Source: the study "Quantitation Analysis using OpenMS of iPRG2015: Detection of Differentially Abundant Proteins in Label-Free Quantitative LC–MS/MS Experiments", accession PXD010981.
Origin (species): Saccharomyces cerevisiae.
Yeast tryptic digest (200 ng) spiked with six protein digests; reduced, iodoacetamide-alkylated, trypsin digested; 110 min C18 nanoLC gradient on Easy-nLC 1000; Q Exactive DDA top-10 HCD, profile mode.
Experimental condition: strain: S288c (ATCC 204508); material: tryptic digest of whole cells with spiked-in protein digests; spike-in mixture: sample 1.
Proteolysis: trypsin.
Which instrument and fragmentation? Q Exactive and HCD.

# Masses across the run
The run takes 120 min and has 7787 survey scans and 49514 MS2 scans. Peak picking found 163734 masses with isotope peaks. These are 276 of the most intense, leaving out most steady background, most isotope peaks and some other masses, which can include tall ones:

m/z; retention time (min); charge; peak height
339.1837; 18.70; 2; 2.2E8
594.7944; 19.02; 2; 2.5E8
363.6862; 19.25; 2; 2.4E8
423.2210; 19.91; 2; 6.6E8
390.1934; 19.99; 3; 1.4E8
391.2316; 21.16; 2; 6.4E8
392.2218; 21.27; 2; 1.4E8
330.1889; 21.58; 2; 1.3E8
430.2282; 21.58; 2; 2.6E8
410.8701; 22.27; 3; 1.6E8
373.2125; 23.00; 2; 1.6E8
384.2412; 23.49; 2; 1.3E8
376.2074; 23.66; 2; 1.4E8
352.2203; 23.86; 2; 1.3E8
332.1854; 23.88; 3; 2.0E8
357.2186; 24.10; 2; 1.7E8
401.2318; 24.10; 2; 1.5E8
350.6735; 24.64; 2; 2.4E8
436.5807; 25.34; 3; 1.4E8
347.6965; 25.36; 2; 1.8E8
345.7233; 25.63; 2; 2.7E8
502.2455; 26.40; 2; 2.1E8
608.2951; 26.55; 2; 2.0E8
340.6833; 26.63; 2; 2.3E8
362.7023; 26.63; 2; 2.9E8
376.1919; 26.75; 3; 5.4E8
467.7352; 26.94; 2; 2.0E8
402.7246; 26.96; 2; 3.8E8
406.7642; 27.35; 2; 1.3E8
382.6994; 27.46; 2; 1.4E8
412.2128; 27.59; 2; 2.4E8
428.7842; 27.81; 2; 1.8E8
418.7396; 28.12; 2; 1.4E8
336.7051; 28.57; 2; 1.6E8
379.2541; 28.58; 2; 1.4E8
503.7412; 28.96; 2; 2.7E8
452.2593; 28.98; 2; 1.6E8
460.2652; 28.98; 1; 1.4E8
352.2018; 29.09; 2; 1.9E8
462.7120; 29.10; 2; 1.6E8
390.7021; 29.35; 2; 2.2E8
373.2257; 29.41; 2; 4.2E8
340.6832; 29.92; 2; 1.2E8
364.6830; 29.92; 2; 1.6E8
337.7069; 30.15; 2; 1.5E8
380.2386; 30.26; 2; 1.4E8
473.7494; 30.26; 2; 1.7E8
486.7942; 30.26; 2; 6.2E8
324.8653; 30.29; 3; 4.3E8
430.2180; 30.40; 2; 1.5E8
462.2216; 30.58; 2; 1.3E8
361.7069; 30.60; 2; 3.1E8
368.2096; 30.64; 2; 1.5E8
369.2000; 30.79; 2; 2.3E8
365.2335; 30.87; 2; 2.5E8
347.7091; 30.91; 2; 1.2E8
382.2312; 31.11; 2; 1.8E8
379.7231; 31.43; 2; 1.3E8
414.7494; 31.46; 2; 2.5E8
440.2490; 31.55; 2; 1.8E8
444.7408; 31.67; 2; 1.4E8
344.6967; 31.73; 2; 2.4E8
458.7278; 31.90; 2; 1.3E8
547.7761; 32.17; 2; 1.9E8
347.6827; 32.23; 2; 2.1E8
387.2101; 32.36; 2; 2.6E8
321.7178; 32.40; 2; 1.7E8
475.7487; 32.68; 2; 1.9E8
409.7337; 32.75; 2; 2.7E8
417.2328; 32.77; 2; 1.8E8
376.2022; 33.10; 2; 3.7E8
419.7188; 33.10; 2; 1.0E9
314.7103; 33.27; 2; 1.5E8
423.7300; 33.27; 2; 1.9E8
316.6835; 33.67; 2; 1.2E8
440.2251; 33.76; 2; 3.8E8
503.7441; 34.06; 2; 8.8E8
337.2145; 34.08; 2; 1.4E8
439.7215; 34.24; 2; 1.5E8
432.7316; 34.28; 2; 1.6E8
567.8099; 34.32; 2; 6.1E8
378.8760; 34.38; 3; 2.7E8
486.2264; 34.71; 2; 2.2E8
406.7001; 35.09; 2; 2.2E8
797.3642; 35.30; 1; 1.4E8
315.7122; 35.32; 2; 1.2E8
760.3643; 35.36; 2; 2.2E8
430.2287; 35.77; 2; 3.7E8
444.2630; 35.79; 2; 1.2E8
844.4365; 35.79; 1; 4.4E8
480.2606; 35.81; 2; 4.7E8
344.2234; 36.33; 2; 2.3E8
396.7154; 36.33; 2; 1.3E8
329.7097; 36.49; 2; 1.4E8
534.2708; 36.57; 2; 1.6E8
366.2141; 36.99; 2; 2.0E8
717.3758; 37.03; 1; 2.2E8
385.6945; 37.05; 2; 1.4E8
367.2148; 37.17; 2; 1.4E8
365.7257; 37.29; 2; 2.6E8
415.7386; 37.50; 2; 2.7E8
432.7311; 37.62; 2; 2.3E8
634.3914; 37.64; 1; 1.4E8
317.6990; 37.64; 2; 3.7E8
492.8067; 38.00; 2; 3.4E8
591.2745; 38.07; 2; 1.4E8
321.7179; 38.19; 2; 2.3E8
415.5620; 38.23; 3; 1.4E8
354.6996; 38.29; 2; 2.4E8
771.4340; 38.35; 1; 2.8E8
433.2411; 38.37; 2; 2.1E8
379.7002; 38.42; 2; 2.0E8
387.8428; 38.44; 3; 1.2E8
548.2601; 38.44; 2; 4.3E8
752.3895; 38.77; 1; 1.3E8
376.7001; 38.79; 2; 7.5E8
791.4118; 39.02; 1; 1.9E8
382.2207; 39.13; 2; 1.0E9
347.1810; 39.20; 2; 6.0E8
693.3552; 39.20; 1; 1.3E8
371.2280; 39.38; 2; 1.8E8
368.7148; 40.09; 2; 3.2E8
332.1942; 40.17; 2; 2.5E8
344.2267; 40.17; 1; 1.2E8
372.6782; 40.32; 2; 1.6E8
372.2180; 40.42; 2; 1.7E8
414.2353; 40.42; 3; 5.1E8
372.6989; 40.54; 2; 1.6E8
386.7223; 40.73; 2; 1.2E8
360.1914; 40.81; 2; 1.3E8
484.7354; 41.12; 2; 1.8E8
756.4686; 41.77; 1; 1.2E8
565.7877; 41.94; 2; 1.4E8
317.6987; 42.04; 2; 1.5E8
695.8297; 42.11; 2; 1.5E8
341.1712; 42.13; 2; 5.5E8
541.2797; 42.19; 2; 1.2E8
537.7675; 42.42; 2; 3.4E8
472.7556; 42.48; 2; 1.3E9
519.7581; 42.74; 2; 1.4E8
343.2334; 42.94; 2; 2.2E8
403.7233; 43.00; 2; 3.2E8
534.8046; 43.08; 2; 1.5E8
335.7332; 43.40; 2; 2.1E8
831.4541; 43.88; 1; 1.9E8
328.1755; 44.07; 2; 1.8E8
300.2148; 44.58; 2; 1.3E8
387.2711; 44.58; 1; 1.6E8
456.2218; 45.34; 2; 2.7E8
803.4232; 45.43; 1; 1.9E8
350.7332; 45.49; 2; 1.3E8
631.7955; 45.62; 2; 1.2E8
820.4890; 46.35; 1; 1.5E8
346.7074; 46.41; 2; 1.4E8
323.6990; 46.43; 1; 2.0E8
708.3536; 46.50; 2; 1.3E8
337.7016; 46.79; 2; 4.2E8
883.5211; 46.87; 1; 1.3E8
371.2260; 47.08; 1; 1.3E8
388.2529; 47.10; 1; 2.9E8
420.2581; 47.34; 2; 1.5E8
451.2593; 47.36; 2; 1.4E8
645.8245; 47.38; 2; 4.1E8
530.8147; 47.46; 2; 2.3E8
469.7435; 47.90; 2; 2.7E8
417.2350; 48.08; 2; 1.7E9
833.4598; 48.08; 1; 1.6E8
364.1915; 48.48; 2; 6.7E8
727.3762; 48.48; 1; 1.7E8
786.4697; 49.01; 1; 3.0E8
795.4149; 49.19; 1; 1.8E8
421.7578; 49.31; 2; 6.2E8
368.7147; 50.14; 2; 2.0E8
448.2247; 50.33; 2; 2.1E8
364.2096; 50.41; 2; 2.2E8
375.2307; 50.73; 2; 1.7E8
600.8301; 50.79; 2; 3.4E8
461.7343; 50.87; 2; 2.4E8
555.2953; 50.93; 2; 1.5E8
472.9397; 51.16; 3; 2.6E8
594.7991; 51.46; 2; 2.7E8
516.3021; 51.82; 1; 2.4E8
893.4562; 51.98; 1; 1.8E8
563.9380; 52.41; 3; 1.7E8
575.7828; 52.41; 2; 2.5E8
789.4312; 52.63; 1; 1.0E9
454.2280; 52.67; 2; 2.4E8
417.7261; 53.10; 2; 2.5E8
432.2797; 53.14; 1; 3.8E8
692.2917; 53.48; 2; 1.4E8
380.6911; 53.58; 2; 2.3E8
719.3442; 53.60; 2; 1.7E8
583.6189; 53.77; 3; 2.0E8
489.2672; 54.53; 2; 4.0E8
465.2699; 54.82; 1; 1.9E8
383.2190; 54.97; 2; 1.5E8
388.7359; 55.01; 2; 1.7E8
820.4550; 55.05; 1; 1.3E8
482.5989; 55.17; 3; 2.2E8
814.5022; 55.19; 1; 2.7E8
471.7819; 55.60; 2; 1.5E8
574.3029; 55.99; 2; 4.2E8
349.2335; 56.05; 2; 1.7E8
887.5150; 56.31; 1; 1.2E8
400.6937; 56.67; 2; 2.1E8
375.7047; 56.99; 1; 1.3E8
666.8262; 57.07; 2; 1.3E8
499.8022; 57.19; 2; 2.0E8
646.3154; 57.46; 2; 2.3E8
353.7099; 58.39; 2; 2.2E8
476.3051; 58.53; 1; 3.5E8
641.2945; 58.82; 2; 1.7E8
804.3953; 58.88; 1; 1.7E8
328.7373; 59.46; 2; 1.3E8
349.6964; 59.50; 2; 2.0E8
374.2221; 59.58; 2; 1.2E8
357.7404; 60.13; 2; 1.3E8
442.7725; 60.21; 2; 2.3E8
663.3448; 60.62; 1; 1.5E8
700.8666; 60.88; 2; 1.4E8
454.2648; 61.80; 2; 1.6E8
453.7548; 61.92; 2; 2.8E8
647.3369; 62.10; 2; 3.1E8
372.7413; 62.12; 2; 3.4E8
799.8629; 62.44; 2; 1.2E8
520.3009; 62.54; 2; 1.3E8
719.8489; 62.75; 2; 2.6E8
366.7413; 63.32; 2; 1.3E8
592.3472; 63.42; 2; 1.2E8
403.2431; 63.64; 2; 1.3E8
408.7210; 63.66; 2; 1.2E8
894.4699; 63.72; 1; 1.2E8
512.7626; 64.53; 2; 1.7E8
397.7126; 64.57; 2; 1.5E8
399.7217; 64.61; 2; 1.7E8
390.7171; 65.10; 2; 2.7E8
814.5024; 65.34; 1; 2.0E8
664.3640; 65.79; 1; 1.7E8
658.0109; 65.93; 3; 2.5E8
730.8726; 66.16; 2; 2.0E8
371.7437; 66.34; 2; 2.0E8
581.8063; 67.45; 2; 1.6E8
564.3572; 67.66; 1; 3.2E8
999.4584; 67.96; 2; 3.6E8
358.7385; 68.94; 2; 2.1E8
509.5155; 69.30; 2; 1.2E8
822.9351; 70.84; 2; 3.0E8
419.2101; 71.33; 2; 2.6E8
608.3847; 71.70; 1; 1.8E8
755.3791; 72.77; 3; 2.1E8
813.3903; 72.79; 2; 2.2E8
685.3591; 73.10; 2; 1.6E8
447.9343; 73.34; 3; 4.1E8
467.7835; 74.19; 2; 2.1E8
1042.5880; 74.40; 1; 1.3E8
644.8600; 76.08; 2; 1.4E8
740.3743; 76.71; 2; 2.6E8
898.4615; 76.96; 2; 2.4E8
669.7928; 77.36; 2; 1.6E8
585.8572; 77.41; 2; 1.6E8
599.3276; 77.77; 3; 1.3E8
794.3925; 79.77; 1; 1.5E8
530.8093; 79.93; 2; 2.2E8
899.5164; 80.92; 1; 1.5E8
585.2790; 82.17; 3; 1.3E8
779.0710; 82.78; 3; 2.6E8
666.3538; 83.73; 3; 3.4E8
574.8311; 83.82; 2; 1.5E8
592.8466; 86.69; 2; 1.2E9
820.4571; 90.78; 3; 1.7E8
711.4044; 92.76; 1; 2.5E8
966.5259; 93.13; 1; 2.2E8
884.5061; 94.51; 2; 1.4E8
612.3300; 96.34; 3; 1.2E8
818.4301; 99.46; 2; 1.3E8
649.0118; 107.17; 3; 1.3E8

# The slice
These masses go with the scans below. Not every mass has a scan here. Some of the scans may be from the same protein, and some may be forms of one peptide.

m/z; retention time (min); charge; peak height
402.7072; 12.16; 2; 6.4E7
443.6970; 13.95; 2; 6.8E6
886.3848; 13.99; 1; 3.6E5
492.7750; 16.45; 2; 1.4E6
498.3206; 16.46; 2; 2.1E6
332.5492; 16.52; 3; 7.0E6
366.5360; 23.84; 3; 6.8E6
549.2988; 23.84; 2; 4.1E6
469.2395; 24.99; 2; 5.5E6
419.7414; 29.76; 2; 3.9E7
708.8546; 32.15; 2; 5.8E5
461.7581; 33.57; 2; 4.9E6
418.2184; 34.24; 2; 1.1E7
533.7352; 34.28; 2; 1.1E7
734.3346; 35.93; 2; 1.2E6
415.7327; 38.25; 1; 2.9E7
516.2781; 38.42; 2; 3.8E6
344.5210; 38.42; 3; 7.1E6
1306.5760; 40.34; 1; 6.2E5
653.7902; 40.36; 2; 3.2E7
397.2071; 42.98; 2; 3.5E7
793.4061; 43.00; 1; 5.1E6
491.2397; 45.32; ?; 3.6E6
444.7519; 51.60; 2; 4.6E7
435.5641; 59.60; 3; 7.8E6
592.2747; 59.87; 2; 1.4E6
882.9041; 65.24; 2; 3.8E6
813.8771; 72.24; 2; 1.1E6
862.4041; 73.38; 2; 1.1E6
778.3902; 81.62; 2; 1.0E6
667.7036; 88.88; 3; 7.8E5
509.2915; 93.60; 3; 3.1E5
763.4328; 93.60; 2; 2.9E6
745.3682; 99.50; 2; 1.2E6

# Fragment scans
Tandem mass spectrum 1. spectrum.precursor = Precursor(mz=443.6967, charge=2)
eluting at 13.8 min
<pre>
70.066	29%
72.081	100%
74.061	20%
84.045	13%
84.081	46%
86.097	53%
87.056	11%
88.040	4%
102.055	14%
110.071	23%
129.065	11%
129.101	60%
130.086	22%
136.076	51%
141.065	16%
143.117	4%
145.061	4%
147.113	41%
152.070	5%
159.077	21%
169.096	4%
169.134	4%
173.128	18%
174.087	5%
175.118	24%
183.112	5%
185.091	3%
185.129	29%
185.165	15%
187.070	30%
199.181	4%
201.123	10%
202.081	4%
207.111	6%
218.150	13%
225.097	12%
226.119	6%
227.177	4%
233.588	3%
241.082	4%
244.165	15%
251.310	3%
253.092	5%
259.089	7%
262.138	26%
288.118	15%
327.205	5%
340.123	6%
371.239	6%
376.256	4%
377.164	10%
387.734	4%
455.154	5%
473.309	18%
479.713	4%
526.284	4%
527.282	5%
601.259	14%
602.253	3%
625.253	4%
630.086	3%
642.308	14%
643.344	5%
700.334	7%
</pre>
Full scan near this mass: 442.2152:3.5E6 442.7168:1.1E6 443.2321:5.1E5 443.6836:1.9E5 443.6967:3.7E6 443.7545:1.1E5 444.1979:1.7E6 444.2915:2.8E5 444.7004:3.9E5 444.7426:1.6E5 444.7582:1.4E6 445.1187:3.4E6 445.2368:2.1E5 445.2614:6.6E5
Possible sequences: {"GEVSHDDK": 0.98}
From: Glyceraldehyde-3-phosphate dehydrogenase 3 (TDH3, P00359) (or a close relative)
Fragment matches: 147.113: y1 | 262.138: y2 | 377.164: y3 | 601.259: y5 | 187.070: b2 | 625.253: b6 | 129.101: y1-H2O | 130.086: y1-NH3 | 159.077: a2 | 340.123: internal-SHD | 72.081: V immonium | 84.045: E-H2O immonium | 84.081: K-NH3 immonium | 88.040: D immonium | 102.055: E immonium | 110.071: H immonium

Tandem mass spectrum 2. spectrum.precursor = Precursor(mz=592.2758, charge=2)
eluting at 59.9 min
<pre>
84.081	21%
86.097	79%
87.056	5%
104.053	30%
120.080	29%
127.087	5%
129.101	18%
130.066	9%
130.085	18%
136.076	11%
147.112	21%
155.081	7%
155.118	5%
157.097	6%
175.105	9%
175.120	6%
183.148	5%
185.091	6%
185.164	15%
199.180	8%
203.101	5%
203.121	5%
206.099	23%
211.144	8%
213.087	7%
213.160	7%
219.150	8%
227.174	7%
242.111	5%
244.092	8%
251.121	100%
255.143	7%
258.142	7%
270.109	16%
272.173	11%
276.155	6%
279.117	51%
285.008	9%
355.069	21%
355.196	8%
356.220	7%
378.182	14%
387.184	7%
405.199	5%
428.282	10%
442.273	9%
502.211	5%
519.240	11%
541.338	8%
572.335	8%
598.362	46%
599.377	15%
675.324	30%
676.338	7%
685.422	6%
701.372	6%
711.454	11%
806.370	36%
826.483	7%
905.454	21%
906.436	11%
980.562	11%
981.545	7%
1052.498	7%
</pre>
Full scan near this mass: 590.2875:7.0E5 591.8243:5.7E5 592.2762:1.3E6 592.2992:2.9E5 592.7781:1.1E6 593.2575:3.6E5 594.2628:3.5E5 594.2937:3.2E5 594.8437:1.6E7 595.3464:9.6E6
Possible sequences: {"MFVMGVNEEK": 0.99}
From: Glyceraldehyde-3-phosphate dehydrogenase 3 (TDH3, P00359) (or a close relative)
Fragment matches: 147.112: y1 | 276.155: y2 | 405.199: y3 | 519.240: y4 | 675.324: y6 | 806.370: y7 | 905.454: y8 | 1052.498: y9 | 279.117: b2 | 378.182: b3 | 129.101: y1-H2O | 130.085: y1-NH3 | 258.142: y2-H2O | 387.184: y3-H2O | 502.211: y4-NH3 | 251.121: a2 | 157.097: internal-GV | 244.092: internal-NE | 84.081: K-NH3 immonium | 87.056: N immonium | 104.053: M immonium | 120.080: F immonium

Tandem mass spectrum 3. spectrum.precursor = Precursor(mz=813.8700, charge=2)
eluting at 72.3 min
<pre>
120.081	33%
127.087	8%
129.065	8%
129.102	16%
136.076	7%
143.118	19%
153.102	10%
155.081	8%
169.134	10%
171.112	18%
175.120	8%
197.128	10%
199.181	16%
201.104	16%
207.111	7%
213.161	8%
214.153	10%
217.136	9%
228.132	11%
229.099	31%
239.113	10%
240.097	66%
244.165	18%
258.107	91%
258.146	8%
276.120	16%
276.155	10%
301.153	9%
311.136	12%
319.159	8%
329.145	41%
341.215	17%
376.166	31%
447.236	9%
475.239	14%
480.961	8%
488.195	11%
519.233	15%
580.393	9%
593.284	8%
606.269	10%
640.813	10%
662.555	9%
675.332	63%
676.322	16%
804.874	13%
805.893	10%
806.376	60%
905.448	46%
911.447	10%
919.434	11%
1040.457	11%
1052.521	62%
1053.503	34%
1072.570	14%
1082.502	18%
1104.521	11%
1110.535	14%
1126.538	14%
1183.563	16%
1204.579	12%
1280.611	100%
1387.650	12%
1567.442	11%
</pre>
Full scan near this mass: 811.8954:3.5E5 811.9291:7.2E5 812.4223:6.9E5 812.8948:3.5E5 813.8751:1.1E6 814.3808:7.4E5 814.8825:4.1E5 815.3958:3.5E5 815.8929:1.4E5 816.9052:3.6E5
Relative to scan 2, this peptide measures about 443.19 Da heavier. Recurring here: scan 2's y2, y4, y6, y7, y8 and y9.
Possible sequences: {"SSTAPMFVMGVNEEK": 0.99}
From: Glyceraldehyde-3-phosphate dehydrogenase 3 (TDH3, P00359) (or a close relative)
Fragment matches: 276.155: y2 | 519.233: y4 | 675.332: y6 | 806.376: y7 | 905.448: y8 | 1052.521: y9 | 1183.563: y10 | 1280.611: y11 | 640.813: y11(2+) | 676.322: y12(2+) | 276.120: b3 | 129.102: y1-H2O | 258.146: y2-H2O | 258.107: b3-H2O | 329.145: b4-H2O | 1204.579: b12-H2O | 804.874: prec-H2O(2+) | 475.239: internal-PMFV | 120.081: F immonium

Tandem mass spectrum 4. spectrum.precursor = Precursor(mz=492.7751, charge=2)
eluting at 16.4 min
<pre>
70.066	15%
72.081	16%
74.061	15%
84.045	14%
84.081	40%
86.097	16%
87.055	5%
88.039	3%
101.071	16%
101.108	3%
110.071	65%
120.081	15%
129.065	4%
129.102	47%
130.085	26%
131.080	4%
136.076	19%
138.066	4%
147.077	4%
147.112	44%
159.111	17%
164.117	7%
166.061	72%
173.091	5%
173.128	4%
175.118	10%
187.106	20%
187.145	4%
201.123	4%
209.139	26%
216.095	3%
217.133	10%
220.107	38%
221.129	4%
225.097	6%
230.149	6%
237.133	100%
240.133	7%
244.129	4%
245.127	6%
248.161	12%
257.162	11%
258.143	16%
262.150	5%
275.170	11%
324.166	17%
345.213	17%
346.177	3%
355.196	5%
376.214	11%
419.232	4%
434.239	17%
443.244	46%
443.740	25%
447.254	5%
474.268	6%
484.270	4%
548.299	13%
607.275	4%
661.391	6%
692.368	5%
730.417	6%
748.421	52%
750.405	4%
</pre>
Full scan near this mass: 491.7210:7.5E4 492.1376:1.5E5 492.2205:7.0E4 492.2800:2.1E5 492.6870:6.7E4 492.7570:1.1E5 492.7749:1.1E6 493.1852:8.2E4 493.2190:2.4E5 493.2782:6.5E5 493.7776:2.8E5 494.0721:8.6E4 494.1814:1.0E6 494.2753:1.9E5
Possible sequences: {"VHSLTATQK": 0.99}
From: Glyceraldehyde-3-phosphate dehydrogenase 3 (TDH3, P00359)
Fragment matches: 147.112: y1 | 275.170: y2 | 376.214: y3 | 447.254: y4 | 548.299: y5 | 661.391: y6 | 748.421: y7 | 443.244: y8(2+) | 237.133: b2 | 324.166: b3 | 129.102: y1-H2O | 130.085: y1-NH3 | 257.162: y2-H2O | 258.143: y2-NH3 | 730.417: y7-H2O | 434.239: y8-H2O(2+) | 419.232: b4-H2O | 692.368: b7-H2O | 209.139: a2 | 484.270: prec-NH3(2+) | 173.091: internal-TA | 173.128: internal-SL-CO | 201.123: internal-SL | 225.097: internal-HS | 72.081: V immonium | 74.061: T immonium | 84.045: Q-NH3 immonium | 84.081: K-NH3 immonium | 86.097: L/I immonium | 101.071: Q immonium | 101.108: K immonium | 110.071: H immonium

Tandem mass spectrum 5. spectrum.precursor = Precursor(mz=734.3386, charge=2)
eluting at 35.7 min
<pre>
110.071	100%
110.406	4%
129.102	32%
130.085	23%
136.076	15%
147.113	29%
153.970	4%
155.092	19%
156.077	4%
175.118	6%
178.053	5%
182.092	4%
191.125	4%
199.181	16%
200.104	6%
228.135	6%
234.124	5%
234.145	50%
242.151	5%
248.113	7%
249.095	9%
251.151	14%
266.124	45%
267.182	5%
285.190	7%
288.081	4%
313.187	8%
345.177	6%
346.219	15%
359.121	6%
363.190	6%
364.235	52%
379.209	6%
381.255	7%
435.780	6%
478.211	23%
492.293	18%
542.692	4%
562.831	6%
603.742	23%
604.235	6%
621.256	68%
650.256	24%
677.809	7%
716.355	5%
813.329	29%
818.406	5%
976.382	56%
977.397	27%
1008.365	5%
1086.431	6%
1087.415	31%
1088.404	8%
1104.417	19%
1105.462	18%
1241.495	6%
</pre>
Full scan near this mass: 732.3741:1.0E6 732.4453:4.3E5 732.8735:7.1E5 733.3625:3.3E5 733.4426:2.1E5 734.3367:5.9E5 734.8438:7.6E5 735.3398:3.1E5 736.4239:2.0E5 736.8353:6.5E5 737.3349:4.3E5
Possible sequences: {"LLHQYYGDDESK": 0.99}
From: Fatty acid synthase subunit beta (FAS1, P07149)
Fragment matches: 147.113: y1 | 234.145: y2 | 363.190: y3 | 478.211: y4 | 650.256: y6 | 813.329: y7 | 976.382: y8 | 1241.495: y10 | 621.256: y10(2+) | 677.809: y11(2+) | 364.235: b3 | 492.293: b4 | 818.406: b6 | 129.102: y1-H2O | 130.085: y1-NH3 | 345.177: y3-H2O | 1086.431: y9-H2O | 1087.415: y9-NH3 | 346.219: b3-H2O | 199.181: a2 | 251.151: internal-LH | 266.124: internal-HQ | 288.081: internal-GDD | 379.209: internal-LHQ | 110.071: H immonium | 136.076: Y immonium

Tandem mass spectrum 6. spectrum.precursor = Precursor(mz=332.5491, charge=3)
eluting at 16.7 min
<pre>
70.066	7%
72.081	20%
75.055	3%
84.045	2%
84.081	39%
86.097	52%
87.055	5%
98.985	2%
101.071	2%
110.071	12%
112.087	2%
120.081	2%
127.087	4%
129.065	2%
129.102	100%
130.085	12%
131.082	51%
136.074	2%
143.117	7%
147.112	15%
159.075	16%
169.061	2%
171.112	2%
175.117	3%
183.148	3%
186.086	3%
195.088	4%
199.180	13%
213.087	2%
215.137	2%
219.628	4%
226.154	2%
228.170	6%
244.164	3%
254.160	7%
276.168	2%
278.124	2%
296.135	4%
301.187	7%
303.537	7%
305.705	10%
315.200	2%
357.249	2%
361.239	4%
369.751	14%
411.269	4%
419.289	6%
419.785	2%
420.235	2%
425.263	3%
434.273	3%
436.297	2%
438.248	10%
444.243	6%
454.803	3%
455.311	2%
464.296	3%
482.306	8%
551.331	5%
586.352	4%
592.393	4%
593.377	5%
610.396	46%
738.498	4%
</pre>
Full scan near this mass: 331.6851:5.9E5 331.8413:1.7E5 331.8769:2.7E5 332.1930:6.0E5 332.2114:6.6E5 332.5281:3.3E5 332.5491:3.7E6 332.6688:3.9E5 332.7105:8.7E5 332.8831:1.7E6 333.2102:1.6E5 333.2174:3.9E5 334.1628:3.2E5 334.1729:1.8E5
Possible sequences: {"SAVKPRPLK": 0.99}
From: Fatty acid synthase subunit beta (FAS1, P07149)
Fragment matches: 147.112: y1 | 357.249: y3 | 610.396: y5 | 305.705: y5(2+) | 738.498: y6 | 369.751: y6(2+) | 419.289: y7(2+) | 454.803: y8(2+) | 303.537: y8(3+) | 159.075: b2 | 425.263: b8(2+) | 129.102: y1-H2O | 130.085: y1-NH3 | 593.377: y5-NH3 | 361.239: y6-NH3(2+) | 131.082: a2 | 143.117: internal-AV-CO | 171.112: internal-AV | 226.154: internal-KP | 228.170: internal-VK | 254.160: internal-PR | 464.296: internal-PRPL | 70.066: P immonium | 72.081: V immonium | 84.081: K-NH3 immonium | 86.097: L/I immonium | 112.087: R-NH3 immonium

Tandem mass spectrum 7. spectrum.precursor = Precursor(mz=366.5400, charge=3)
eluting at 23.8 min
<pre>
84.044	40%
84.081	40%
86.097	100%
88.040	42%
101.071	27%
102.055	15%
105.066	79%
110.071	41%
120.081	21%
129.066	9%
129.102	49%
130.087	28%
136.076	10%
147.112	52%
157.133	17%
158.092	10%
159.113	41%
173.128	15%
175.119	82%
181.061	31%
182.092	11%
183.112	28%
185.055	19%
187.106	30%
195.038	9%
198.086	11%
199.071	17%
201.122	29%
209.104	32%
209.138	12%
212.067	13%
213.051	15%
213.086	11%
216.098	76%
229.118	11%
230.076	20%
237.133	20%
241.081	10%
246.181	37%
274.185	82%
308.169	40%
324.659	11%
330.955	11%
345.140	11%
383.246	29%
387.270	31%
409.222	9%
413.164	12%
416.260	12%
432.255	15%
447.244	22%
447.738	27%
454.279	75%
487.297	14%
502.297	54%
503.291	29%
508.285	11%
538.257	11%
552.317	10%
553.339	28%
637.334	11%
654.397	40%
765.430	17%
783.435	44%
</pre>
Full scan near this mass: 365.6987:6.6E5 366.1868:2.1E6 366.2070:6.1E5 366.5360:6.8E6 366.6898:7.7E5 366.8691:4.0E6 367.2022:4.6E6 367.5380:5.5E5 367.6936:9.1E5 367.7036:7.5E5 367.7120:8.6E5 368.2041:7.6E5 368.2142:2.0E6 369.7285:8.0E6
Possible sequences: {"VSQETVAHVK": 0.90}
From: Glutaredoxin-2 (GRX2, P17695)
Fragment matches: 147.112: y1 | 246.181: y2 | 383.246: y3 | 454.279: y4 | 553.339: y5 | 654.397: y6 | 783.435: y7 | 187.106: b2 | 129.102: y1-H2O | 130.087: y1-NH3 | 765.430: y7-H2O | 447.244: y8-H2O(2+) | 447.738: y8-NH3(2+) | 159.113: a2 | 308.169: internal-VAH | 345.140: internal-SQE | 409.222: internal-TVAH | 84.044: E-H2O immonium | 84.081: K-NH3 immonium | 101.071: Q immonium | 102.055: E immonium | 110.071: H immonium

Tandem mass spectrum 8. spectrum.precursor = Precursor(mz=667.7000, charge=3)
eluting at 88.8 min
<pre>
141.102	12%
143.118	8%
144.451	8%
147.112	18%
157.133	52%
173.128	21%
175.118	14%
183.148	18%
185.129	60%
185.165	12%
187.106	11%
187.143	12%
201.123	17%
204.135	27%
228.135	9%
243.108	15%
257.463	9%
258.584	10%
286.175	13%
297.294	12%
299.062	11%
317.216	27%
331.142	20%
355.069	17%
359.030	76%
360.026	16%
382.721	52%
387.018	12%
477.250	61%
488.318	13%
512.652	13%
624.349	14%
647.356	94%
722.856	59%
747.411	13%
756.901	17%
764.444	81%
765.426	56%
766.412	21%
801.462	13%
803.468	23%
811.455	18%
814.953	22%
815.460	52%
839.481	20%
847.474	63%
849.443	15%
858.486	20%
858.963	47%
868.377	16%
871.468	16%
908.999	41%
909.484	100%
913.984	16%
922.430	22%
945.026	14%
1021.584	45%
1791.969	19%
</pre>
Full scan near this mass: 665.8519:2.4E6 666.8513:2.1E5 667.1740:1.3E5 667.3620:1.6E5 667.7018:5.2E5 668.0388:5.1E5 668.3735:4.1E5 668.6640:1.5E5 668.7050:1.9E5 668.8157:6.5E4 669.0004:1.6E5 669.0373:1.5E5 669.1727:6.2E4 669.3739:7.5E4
Possible sequences: {"LATSVARPNLMSLGIC(cam)LGK": 0.99}
From: 60S ribosome subunit biogenesis protein NIP7 (NIP7, Q08962)
Fragment matches: 147.112: y1 | 204.135: y2 | 317.216: y3 | 477.250: y4 | 647.356: y6 | 847.474: y8 | 765.426: y14(2+) | 814.953: y15(2+) | 908.999: y17(2+) | 185.129: b2 | 286.175: b3 | 187.106: y2-NH3 | 756.901: y14-NH3(2+) | 157.133: a2 | 331.142: internal-GIC(cam)

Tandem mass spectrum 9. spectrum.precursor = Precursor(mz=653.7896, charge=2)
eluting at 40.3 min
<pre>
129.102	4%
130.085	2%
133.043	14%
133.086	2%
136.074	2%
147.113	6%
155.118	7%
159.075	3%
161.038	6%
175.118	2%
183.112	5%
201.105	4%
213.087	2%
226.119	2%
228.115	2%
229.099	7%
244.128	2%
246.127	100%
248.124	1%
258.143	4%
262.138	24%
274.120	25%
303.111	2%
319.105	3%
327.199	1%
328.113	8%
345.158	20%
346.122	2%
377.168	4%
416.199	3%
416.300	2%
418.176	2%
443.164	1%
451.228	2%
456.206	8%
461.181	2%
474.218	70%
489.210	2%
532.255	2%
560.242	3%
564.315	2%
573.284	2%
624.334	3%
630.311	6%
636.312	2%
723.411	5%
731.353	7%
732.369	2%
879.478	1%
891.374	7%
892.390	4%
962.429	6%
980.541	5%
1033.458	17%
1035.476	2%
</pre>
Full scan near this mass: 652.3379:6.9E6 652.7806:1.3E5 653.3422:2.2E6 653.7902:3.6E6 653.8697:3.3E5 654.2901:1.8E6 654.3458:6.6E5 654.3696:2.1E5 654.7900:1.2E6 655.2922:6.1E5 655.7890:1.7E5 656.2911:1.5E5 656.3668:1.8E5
Possible sequences: {"C(cam)IAAC(cam)TGVPDDK": 0.99}
From: Fatty acid synthase subunit beta (FAS1, P07149)
Fragment matches: 147.113: y1 | 262.138: y2 | 377.168: y3 | 474.218: y4 | 573.284: y5 | 630.311: y6 | 731.353: y7 | 891.374: y8 | 962.429: y9 | 1033.458: y10 | 274.120: b2 | 345.158: b3 | 416.199: b4 | 129.102: y1-H2O | 130.085: y1-NH3 | 244.128: y2-H2O | 456.206: y4-H2O | 133.043: a1 | 246.127: a2 | 159.075: internal-TG | 213.087: internal-PD | 258.143: internal-TGV | 303.111: internal-AAC(cam) | 319.105: internal-C(cam)TG | 328.113: internal-PDD | 418.176: internal-C(cam)TGV

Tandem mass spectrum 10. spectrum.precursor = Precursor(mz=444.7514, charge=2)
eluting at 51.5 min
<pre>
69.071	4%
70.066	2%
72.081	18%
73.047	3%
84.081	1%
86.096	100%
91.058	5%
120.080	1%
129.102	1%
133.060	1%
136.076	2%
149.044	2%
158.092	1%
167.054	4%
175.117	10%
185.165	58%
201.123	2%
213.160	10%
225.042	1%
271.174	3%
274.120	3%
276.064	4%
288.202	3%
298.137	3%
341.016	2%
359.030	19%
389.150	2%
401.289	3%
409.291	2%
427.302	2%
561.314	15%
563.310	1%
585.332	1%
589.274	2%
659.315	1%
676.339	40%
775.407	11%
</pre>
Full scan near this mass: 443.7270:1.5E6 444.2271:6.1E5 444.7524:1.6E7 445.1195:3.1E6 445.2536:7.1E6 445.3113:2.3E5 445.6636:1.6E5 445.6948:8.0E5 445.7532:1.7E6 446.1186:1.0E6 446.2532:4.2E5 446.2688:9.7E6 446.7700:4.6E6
Possible sequences: {"IVDC(cam)IIR": 0.99}
From: Fatty acid synthase subunit beta (FAS1, P07149)
Fragment matches: 175.117: y1 | 288.202: y2 | 401.289: y3 | 561.314: y4 | 676.339: y5 | 775.407: y6 | 213.160: b2 | 158.092: y1-NH3 | 271.174: y2-NH3 | 659.315: y5-NH3 | 185.165: a2 | 274.120: internal-C(cam)I | 276.064: internal-DC(cam) | 389.150: internal-DC(cam)I | 72.081: V immonium | 86.096: L/I immonium

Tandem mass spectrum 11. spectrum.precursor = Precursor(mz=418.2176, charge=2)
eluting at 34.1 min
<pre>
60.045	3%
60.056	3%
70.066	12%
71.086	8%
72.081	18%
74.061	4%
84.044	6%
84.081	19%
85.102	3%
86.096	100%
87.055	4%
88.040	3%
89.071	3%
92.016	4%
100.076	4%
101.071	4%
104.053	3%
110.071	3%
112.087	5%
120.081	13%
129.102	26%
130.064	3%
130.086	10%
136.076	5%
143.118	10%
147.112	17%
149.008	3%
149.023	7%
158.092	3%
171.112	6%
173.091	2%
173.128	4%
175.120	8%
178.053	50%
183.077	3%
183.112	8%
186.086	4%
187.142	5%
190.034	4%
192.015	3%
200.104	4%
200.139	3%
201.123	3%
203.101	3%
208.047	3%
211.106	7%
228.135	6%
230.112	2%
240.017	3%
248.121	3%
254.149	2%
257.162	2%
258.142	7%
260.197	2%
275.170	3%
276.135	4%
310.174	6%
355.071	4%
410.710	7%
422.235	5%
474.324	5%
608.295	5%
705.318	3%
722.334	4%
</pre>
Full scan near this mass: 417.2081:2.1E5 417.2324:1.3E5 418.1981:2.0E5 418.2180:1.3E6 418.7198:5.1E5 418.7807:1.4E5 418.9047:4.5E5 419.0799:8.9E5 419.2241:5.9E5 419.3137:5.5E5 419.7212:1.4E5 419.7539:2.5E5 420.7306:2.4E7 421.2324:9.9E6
Possible sequences: {"LNADFQK": 0.98}
From: Fatty acid synthase subunit beta (FAS1, P07149)
Fragment matches: 147.112: y1 | 275.170: y2 | 422.235: y3 | 608.295: y5 | 722.334: y6 | 228.135: b2 | 129.102: y1-H2O | 130.086: y1-NH3 | 258.142: y2-NH3 | 705.318: y6-NH3 | 211.106: b2-NH3 | 200.139: a2 | 84.044: Q-NH3 immonium | 84.081: K-NH3 immonium | 86.096: L/I immonium | 87.055: N immonium | 88.040: D immonium | 101.071: Q immonium | 120.081: F immonium

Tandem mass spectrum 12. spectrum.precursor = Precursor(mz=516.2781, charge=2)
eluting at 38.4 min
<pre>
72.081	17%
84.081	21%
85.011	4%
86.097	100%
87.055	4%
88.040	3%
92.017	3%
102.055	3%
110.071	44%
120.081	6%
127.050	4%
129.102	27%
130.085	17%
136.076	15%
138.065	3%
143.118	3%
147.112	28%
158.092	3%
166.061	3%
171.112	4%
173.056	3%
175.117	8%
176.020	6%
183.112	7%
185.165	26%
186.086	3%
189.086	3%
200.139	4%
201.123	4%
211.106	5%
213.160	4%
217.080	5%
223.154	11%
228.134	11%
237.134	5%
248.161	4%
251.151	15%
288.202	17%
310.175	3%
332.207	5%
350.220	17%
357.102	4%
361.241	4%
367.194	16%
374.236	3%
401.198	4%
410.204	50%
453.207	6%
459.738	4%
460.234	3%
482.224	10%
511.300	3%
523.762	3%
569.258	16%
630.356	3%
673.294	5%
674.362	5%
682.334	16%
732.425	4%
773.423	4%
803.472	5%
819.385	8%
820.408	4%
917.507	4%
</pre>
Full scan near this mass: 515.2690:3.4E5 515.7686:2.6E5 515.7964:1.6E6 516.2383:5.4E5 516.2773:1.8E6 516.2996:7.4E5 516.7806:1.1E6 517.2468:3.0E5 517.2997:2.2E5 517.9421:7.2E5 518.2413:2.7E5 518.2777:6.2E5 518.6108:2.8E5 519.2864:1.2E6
Possible sequences: {"LVHLSN(deam)GYK": 0.99}
From: Fatty acid synthase subunit beta (FAS1, P07149)
Fragment matches: 147.112: y1 | 310.175: y2 | 367.194: y3 | 482.224: y4 | 569.258: y5 | 682.334: y6 | 819.385: y7 | 410.204: y7(2+) | 459.738: y8(2+) | 213.160: b2 | 350.220: b3 | 129.102: y1-H2O | 130.085: y1-NH3 | 401.198: y7-H2O(2+) | 332.207: b3-H2O | 185.165: a2 | 173.056: internal-N(deam)G | 183.112: internal-LS-H2O | 201.123: internal-LS | 223.154: internal-HL-CO | 237.134: internal-VH | 251.151: internal-HL | 453.207: internal-HLSN(deam) | 72.081: V immonium | 84.081: K-NH3 immonium | 86.097: L/I immonium | 110.071: H immonium | 136.076: Y immonium

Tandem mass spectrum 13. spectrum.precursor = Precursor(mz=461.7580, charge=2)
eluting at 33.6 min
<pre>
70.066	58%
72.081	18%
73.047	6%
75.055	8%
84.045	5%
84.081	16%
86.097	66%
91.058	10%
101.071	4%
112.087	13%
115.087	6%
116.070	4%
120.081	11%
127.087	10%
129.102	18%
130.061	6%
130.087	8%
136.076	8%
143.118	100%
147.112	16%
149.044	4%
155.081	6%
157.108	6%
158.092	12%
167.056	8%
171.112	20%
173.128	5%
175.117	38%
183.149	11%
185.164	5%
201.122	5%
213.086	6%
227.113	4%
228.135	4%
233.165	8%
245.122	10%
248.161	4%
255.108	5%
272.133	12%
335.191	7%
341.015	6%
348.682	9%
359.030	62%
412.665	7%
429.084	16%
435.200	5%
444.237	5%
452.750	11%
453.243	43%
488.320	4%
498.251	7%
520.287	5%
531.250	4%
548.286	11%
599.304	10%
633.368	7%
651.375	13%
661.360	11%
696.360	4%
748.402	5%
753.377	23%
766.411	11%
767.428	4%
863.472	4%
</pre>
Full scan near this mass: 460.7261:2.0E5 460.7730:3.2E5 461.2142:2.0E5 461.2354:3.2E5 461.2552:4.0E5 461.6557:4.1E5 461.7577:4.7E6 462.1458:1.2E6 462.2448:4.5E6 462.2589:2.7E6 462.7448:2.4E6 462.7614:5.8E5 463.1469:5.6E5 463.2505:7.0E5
Possible sequences: {"RDYIISR": 0.99}
From: Fatty acid synthase subunit beta (FAS1, P07149)
Fragment matches: 175.117: y1 | 488.320: y4 | 651.375: y5 | 766.411: y6 | 272.133: b2 | 435.200: b3 | 548.286: b4 | 661.360: b5 | 748.402: b6 | 157.108: y1-H2O | 158.092: y1-NH3 | 245.122: y2-NH3 | 633.368: y5-H2O | 255.108: b2-NH3 | 531.250: b4-NH3 | 520.287: a4 | 452.750: prec-H2O(2+) | 453.243: prec-NH3(2+) | 86.097: L/I immonium | 112.087: R-NH3 immonium | 136.076: Y immonium

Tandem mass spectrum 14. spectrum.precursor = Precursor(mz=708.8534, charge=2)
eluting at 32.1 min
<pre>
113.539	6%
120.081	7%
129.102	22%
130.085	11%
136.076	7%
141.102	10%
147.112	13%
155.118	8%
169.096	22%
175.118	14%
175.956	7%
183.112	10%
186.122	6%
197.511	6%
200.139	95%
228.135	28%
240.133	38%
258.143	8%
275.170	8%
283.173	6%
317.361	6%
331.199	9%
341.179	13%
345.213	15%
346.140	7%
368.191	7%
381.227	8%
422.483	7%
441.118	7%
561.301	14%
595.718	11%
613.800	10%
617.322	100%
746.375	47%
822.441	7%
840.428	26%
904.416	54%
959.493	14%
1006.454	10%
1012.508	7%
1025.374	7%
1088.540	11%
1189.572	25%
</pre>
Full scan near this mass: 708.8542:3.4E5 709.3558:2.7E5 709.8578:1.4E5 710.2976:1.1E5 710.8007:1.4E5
Possible sequences: {"NITENVGQSAQQK": 0.99}
From: Protein LUC7 (LUC7, Q07508)
Fragment matches: 147.112: y1 | 275.170: y2 | 561.301: y5 | 746.375: y7 | 959.493: y9 | 1088.540: y10 | 1189.572: y11 | 228.135: b2 | 129.102: y1-H2O | 130.085: y1-NH3 | 258.143: y2-NH3 | 200.139: a2

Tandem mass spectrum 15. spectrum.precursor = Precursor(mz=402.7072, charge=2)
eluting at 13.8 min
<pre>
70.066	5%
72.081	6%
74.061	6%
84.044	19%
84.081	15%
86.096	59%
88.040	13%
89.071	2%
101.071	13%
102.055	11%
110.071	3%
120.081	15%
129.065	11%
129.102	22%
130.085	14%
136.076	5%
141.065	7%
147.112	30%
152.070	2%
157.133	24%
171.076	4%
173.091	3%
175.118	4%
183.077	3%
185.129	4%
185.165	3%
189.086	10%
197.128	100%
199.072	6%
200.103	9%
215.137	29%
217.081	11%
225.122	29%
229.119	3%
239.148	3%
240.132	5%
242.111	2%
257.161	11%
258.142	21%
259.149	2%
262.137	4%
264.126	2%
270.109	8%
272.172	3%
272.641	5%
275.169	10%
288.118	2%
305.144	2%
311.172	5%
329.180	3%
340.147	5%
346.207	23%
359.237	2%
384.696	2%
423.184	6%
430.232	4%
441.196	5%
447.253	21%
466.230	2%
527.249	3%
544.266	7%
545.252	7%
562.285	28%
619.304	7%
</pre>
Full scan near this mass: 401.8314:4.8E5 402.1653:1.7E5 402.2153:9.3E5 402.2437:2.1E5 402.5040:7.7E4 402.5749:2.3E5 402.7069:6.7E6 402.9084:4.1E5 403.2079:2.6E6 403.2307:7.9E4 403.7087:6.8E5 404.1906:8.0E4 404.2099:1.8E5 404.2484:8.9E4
Possible sequences: {"ELDTAQK": 0.99}
From: Glyceraldehyde-3-phosphate dehydrogenase 3 (TDH3, P00359) (or a close relative)
Fragment matches: 147.112: y1 | 275.169: y2 | 346.207: y3 | 447.253: y4 | 562.285: y5 | 129.102: y1-H2O | 130.085: y1-NH3 | 257.161: y2-H2O | 258.142: y2-NH3 | 329.180: y3-NH3 | 430.232: y4-NH3 | 544.266: y5-H2O | 545.252: y5-NH3 | 272.641: y5-H2O(2+) | 225.122: b2-H2O | 340.147: b3-H2O | 441.196: b4-H2O | 102.055: a1 | 215.137: a2 | 173.091: internal-TA | 189.086: internal-DT-CO | 199.072: internal-DT-H2O | 200.103: internal-AQ | 217.081: internal-DT | 229.119: internal-LD | 270.109: internal-DTA-H2O | 288.118: internal-DTA | 74.061: T immonium | 84.044: E-H2O immonium | 84.081: K-NH3 immonium | 86.096: L/I immonium | 88.040: D immonium | 101.071: Q immonium

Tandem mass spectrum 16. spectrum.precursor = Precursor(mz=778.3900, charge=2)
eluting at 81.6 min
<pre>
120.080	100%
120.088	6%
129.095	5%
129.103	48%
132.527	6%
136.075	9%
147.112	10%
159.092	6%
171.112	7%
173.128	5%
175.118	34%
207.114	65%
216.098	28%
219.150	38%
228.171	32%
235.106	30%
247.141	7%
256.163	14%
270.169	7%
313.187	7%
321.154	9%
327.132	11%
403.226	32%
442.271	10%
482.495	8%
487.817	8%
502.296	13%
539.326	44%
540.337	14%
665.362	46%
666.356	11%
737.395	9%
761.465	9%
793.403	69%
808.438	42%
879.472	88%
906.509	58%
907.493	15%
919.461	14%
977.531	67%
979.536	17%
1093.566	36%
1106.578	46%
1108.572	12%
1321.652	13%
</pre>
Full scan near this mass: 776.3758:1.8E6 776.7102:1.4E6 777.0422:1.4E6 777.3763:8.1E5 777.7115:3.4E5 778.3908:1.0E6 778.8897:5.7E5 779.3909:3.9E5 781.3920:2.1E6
Possible sequences: {"SFSQEALQYVVER": 0.99}
From: Fatty acid synthase subunit beta (FAS1, P07149)
Fragment matches: 175.118: y1 | 403.226: y3 | 502.296: y4 | 665.362: y5 | 793.403: y6 | 906.509: y7 | 977.531: y8 | 1106.578: y9 | 1321.652: y11 | 235.106: b2 | 207.114: a2 | 216.098: internal-SQ | 313.187: internal-ALQ | 120.080: F immonium | 136.075: Y immonium

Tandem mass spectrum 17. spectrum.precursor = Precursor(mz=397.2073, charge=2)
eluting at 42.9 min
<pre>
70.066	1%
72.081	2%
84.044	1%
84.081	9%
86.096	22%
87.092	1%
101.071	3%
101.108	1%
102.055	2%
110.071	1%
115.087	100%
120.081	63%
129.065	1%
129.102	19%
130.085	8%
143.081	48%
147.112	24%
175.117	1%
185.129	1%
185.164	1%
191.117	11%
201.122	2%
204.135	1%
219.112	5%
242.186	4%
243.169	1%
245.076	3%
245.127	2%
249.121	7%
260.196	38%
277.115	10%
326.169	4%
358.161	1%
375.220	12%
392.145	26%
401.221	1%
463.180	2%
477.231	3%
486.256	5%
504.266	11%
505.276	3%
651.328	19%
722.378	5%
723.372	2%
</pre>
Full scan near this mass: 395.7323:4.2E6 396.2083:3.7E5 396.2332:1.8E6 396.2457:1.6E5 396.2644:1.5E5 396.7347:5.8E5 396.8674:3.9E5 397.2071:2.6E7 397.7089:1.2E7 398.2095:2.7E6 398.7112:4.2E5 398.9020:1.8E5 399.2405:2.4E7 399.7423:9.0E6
Possible sequences: {"AAFEDLK": 0.99}
From: Fatty acid synthase subunit beta (FAS1, P07149)
Fragment matches: 147.112: y1 | 260.196: y2 | 375.220: y3 | 504.266: y4 | 651.328: y5 | 326.169: y5(2+) | 722.378: y6 | 143.081: b2 | 129.102: y1-H2O | 130.085: y1-NH3 | 242.186: y2-H2O | 243.169: y2-NH3 | 486.256: y4-H2O | 115.087: a2 | 191.117: internal-AF-CO | 219.112: internal-AF | 245.076: internal-ED | 249.121: internal-FE-CO | 277.115: internal-FE | 358.161: internal-EDL | 392.145: internal-FED | 463.180: internal-AFED | 84.044: E-H2O immonium | 84.081: K-NH3 immonium | 86.096: L/I immonium | 101.108: K immonium | 102.055: E immonium | 120.081: F immonium

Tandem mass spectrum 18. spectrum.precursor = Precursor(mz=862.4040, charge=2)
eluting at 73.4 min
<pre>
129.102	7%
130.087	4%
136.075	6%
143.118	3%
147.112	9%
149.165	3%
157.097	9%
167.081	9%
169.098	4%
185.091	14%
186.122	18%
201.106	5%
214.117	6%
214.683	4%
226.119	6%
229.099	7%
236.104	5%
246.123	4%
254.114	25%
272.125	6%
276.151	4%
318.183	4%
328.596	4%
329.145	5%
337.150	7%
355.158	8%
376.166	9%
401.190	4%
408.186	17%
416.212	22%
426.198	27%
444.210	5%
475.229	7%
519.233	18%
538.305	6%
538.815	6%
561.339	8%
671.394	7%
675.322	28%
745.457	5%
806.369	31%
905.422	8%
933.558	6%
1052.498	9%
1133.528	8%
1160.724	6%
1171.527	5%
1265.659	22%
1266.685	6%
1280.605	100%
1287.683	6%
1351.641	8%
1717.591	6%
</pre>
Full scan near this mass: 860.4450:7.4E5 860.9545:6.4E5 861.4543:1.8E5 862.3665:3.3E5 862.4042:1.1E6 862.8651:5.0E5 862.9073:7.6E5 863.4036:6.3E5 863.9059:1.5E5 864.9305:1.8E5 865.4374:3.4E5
Relative to scan 3, this peptide measures about 97.07 Da heavier. Recurring here: that scan's y2, y4, y6, y7, y9 and y11.
Possible sequences: {"PSSTAPMFVMGVNEEK": 0.99}
From: Glyceraldehyde-3-phosphate dehydrogenase 3 (TDH3, P00359) (or a close relative)
Fragment matches: 147.112: y1 | 276.151: y2 | 519.233: y4 | 675.322: y6 | 806.369: y7 | 905.422: y8 | 1052.498: y9 | 1280.605: y11 | 1351.641: y12 | 185.091: b2 | 272.125: b3 | 444.210: b5 | 129.102: y1-H2O | 130.087: y1-NH3 | 167.081: b2-H2O | 254.114: b3-H2O | 355.158: b4-H2O | 426.198: b5-H2O | 157.097: a2 | 416.212: a5 | 169.098: internal-AP | 186.122: internal-VN-CO | 201.106: internal-PM-CO | 214.117: internal-VN | 229.099: internal-PM | 376.166: internal-PMF

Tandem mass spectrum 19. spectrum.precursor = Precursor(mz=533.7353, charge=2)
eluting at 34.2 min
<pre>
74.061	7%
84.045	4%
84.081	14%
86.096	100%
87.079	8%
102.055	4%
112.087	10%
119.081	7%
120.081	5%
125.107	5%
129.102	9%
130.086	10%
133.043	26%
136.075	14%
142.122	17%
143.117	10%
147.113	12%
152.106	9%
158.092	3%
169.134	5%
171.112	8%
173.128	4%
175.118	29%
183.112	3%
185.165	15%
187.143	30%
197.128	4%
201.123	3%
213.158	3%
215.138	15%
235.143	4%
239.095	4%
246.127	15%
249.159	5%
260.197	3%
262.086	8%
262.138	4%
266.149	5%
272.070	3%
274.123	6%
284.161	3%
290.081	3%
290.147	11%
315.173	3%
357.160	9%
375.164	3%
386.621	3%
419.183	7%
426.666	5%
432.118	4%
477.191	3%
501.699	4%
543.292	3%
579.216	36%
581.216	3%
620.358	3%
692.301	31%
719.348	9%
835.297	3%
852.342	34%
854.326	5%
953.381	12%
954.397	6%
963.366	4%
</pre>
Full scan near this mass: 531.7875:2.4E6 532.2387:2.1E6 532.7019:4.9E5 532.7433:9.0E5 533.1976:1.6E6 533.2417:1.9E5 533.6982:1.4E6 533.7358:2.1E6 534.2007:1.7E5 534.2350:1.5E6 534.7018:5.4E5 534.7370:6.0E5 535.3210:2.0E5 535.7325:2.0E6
Possible sequences: {"LTC(cam)LC(cam)EDR": 0.99}
From: ADP-ribosylation factor GTPase-activating protein GCS1 (GCS1, P35197)
Fragment matches: 175.118: y1 | 290.147: y2 | 419.183: y3 | 579.216: y4 | 692.301: y5 | 852.342: y6 | 426.666: y6(2+) | 953.381: y7 | 477.191: y7(2+) | 215.138: b2 | 375.164: b3 | 158.092: y1-NH3 | 835.297: y6-NH3 | 197.128: b2-H2O | 357.160: b3-H2O | 187.143: a2 | 262.086: internal-TC(cam) | 272.070: internal-C(cam)E-H2O | 290.081: internal-C(cam)E | 74.061: T immonium | 84.045: E-H2O immonium | 86.096: L/I immonium | 102.055: E immonium | 112.087: R-NH3 immonium | 133.043: C(cam) immonium

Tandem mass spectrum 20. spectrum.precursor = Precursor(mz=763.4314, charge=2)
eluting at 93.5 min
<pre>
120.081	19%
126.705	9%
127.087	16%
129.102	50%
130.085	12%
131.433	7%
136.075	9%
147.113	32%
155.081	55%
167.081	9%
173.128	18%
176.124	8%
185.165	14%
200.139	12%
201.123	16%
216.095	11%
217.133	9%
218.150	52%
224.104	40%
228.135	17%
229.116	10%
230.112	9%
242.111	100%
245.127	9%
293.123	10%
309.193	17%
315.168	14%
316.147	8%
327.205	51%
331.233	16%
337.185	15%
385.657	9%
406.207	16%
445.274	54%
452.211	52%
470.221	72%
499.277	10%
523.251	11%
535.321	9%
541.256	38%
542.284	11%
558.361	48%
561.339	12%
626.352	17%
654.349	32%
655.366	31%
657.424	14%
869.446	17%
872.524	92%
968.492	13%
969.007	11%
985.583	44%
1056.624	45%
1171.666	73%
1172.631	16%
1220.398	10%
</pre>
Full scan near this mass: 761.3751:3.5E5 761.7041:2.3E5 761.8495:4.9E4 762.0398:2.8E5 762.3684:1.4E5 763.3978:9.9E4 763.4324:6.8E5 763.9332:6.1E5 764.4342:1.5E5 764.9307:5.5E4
Possible sequences: {"PGSIDAISQVINIAK": 0.99}
From: Fatty acid synthase subunit beta (FAS1, P07149)
Fragment matches: 147.113: y1 | 218.150: y2 | 331.233: y3 | 445.274: y4 | 558.361: y5 | 657.424: y6 | 872.524: y8 | 1056.624: y10 | 1171.666: y11 | 155.081: b2 | 242.111: b3 | 470.221: b5 | 541.256: b6 | 654.349: b7 | 869.446: b9 | 968.492: b10 | 129.102: y1-H2O | 130.085: y1-NH3 | 200.139: y2-H2O | 201.123: y2-NH3 | 224.104: b3-H2O | 337.185: b4-H2O | 452.211: b5-H2O | 523.251: b6-H2O | 127.087: a2 | 626.352: a7 | 216.095: internal-SQ | 228.135: internal-QV | 229.116: internal-ID | 315.168: internal-SQV | 316.147: internal-SID | 327.205: internal-VIN

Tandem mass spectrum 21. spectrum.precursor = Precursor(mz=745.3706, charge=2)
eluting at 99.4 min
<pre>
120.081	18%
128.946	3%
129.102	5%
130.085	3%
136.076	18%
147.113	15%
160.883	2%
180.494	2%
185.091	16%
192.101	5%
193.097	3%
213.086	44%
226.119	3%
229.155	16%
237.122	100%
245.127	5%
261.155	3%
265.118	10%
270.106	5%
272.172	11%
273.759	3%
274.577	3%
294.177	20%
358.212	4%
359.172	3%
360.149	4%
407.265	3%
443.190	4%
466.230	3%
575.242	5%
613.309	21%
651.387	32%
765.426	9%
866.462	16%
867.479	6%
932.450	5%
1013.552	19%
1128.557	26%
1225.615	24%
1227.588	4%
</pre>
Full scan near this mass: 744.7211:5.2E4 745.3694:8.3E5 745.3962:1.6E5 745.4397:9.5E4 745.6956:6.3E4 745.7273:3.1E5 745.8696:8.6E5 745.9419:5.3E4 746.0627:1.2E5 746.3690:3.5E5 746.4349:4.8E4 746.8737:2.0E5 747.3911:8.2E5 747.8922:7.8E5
Possible sequences: {"TYPDFTNPFLFK": 0.99}
From: Ceramide synthase LAC1 (LAC1, P28496)
Fragment matches: 147.113: y1 | 294.177: y2 | 407.265: y3 | 651.387: y5 | 765.426: y6 | 866.462: y7 | 1013.552: y8 | 1128.557: y9 | 1225.615: y10 | 613.309: y10(2+) | 265.118: b2 | 129.102: y1-H2O | 130.085: y1-NH3 | 237.122: a2 | 185.091: internal-PD-CO | 213.086: internal-PD | 245.127: internal-PF | 358.212: internal-PFL | 359.172: internal-NPF | 575.242: internal-PDFTN | 120.081: F immonium | 136.076: Y immonium

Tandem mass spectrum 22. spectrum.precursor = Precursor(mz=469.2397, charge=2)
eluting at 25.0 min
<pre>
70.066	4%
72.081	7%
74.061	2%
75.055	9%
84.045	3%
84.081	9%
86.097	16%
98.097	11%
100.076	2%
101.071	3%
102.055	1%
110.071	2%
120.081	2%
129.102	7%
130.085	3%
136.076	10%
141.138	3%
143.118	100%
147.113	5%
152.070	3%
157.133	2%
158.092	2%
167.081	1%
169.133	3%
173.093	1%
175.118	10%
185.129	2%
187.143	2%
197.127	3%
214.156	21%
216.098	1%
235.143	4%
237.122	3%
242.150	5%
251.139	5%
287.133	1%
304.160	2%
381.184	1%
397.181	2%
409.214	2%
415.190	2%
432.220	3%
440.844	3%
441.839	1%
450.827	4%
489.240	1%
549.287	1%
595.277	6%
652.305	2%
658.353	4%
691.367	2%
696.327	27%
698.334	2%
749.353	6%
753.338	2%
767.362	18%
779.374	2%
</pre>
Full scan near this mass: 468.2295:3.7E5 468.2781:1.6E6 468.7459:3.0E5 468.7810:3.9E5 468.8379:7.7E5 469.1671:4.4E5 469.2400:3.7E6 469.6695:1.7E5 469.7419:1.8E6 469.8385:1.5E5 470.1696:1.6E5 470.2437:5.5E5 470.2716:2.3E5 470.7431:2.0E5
Possible sequences: {"(cam)-IATYQER": 0.85}
From: Glyceraldehyde-3-phosphate dehydrogenase 3 (TDH3, P00359) (or a close relative)
Fragment matches: 175.118: y1 | 304.160: y2 | 432.220: y3 | 595.277: y4 | 696.327: y5 | 767.362: y6 | 242.150: b2 | 158.092: y1-NH3 | 287.133: y2-NH3 | 415.190: y3-NH3 | 749.353: y6-H2O | 143.118: a1 | 214.156: a2 | 173.093: internal-AT | 74.061: T immonium | 84.045: E-H2O immonium | 86.097: L/I immonium | 101.071: Q immonium | 102.055: E immonium | 136.076: Y immonium

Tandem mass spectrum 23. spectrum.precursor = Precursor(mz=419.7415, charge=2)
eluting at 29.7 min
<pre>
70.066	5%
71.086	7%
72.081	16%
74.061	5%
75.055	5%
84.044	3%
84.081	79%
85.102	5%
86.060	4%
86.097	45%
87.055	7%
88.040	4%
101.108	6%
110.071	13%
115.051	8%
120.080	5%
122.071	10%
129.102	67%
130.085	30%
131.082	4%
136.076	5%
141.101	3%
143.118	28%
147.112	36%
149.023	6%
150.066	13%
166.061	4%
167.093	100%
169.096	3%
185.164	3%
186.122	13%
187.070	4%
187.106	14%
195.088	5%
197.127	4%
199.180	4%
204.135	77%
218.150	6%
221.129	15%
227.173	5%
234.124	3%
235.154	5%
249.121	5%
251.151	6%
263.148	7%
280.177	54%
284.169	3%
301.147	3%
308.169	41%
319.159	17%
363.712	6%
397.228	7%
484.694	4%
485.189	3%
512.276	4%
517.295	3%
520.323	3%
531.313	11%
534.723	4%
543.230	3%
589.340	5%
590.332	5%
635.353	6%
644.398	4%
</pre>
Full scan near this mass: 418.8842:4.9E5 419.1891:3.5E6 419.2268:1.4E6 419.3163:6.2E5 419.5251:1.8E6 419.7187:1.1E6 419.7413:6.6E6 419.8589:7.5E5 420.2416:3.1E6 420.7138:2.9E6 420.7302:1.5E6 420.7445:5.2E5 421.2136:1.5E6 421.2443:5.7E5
Possible sequences: {"(cam)-HIIVDGK": 0.80, "H(cam)IIVDGK": 0.05}
Too few site-determining ions to place the modification firmly.
From: Glyceraldehyde-3-phosphate dehydrogenase 3 (TDH3, P00359)
Fragment matches for the leading candidate: 147.112: y1 | 204.135: y2 | 319.159: y3 | 531.313: y5 | 644.398: y6 | 195.088: b1 | 308.169: b2 | 520.323: b4 | 635.353: b5 | 129.102: y1-H2O | 130.085: y1-NH3 | 186.122: y2-H2O | 187.106: y2-NH3 | 301.147: y3-H2O | 167.093: a1 | 280.177: a2 | 199.180: internal-II-CO | 227.173: internal-II | 72.081: V immonium | 84.081: K-NH3 immonium | 86.097: L/I immonium | 88.040: D immonium | 101.108: K immonium | 110.071: H immonium

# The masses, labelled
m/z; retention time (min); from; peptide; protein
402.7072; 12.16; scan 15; ELDTAQK; TDH3 (or a close relative)
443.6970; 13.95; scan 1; GEVSHDDK; TDH3 (or a close relative)
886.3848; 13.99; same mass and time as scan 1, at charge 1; GEVSHDDK; TDH3 (or a close relative)
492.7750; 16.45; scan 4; VHSLTATQK; TDH3
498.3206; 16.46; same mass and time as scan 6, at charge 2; SAVKPRPLK; FAS1
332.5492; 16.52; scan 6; SAVKPRPLK; FAS1
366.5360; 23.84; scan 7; VSQETVAHVK; GRX2
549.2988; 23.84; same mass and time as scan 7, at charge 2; VSQETVAHVK; GRX2
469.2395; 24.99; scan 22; (cam)-IATYQER; TDH3 (or a close relative)
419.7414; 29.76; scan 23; (cam)-HIIVDGK (site uncertain); TDH3
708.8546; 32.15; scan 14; NITENVGQSAQQK; LUC7
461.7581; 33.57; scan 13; RDYIISR; FAS1
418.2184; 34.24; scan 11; LNADFQK; FAS1
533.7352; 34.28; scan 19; LTC(cam)LC(cam)EDR; GCS1
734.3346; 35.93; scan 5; LLHQYYGDDESK; FAS1
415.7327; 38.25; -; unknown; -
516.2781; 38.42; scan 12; LVHLSN(deam)GYK; FAS1
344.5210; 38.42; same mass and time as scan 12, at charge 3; LVHLSN(deam)GYK; FAS1
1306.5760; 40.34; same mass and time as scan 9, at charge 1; C(cam)IAAC(cam)TGVPDDK; FAS1
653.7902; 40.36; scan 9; C(cam)IAAC(cam)TGVPDDK; FAS1
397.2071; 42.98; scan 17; AAFEDLK; FAS1
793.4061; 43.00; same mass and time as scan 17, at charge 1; AAFEDLK; FAS1
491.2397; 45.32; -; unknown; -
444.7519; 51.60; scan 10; IVDC(cam)IIR; FAS1
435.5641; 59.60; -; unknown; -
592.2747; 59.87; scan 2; MFVMGVNEEK; TDH3 (or a close relative)
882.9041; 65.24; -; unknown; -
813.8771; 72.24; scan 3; SSTAPMFVMGVNEEK; TDH3 (or a close relative)
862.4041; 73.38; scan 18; PSSTAPMFVMGVNEEK; TDH3 (or a close relative)
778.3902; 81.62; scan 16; SFSQEALQYVVER; FAS1
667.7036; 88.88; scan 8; LATSVARPNLMSLGIC(cam)LGK; NIP7
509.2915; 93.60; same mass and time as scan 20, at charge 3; PGSIDAISQVINIAK; FAS1
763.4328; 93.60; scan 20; PGSIDAISQVINIAK; FAS1
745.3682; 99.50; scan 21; TYPDFTNPFLFK; LAC1

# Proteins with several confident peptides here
- Scans 1, 2, 3, 4, 15, 18, 22 and 23: 8 peptides of Glyceraldehyde-3-phosphate dehydrogenase 3 (TDH3, P00359). These scans cover residues 56-70, 72-78, 102-108, 122-137 and 176-184 of its 332 residues. 6 of the peptides could also come from a close relative.
- Scans 5, 6, 9, 10, 11, 12, 13, 16, 17 and 20: 10 peptides of Fatty acid synthase subunit beta (FAS1, P07149). These scans cover residues 479-485, 707-721, 820-831, 888-901, 1085-1096, 1350-1358, 1787-1793, 1865-1877 and 1951-1959 of its 2051 residues.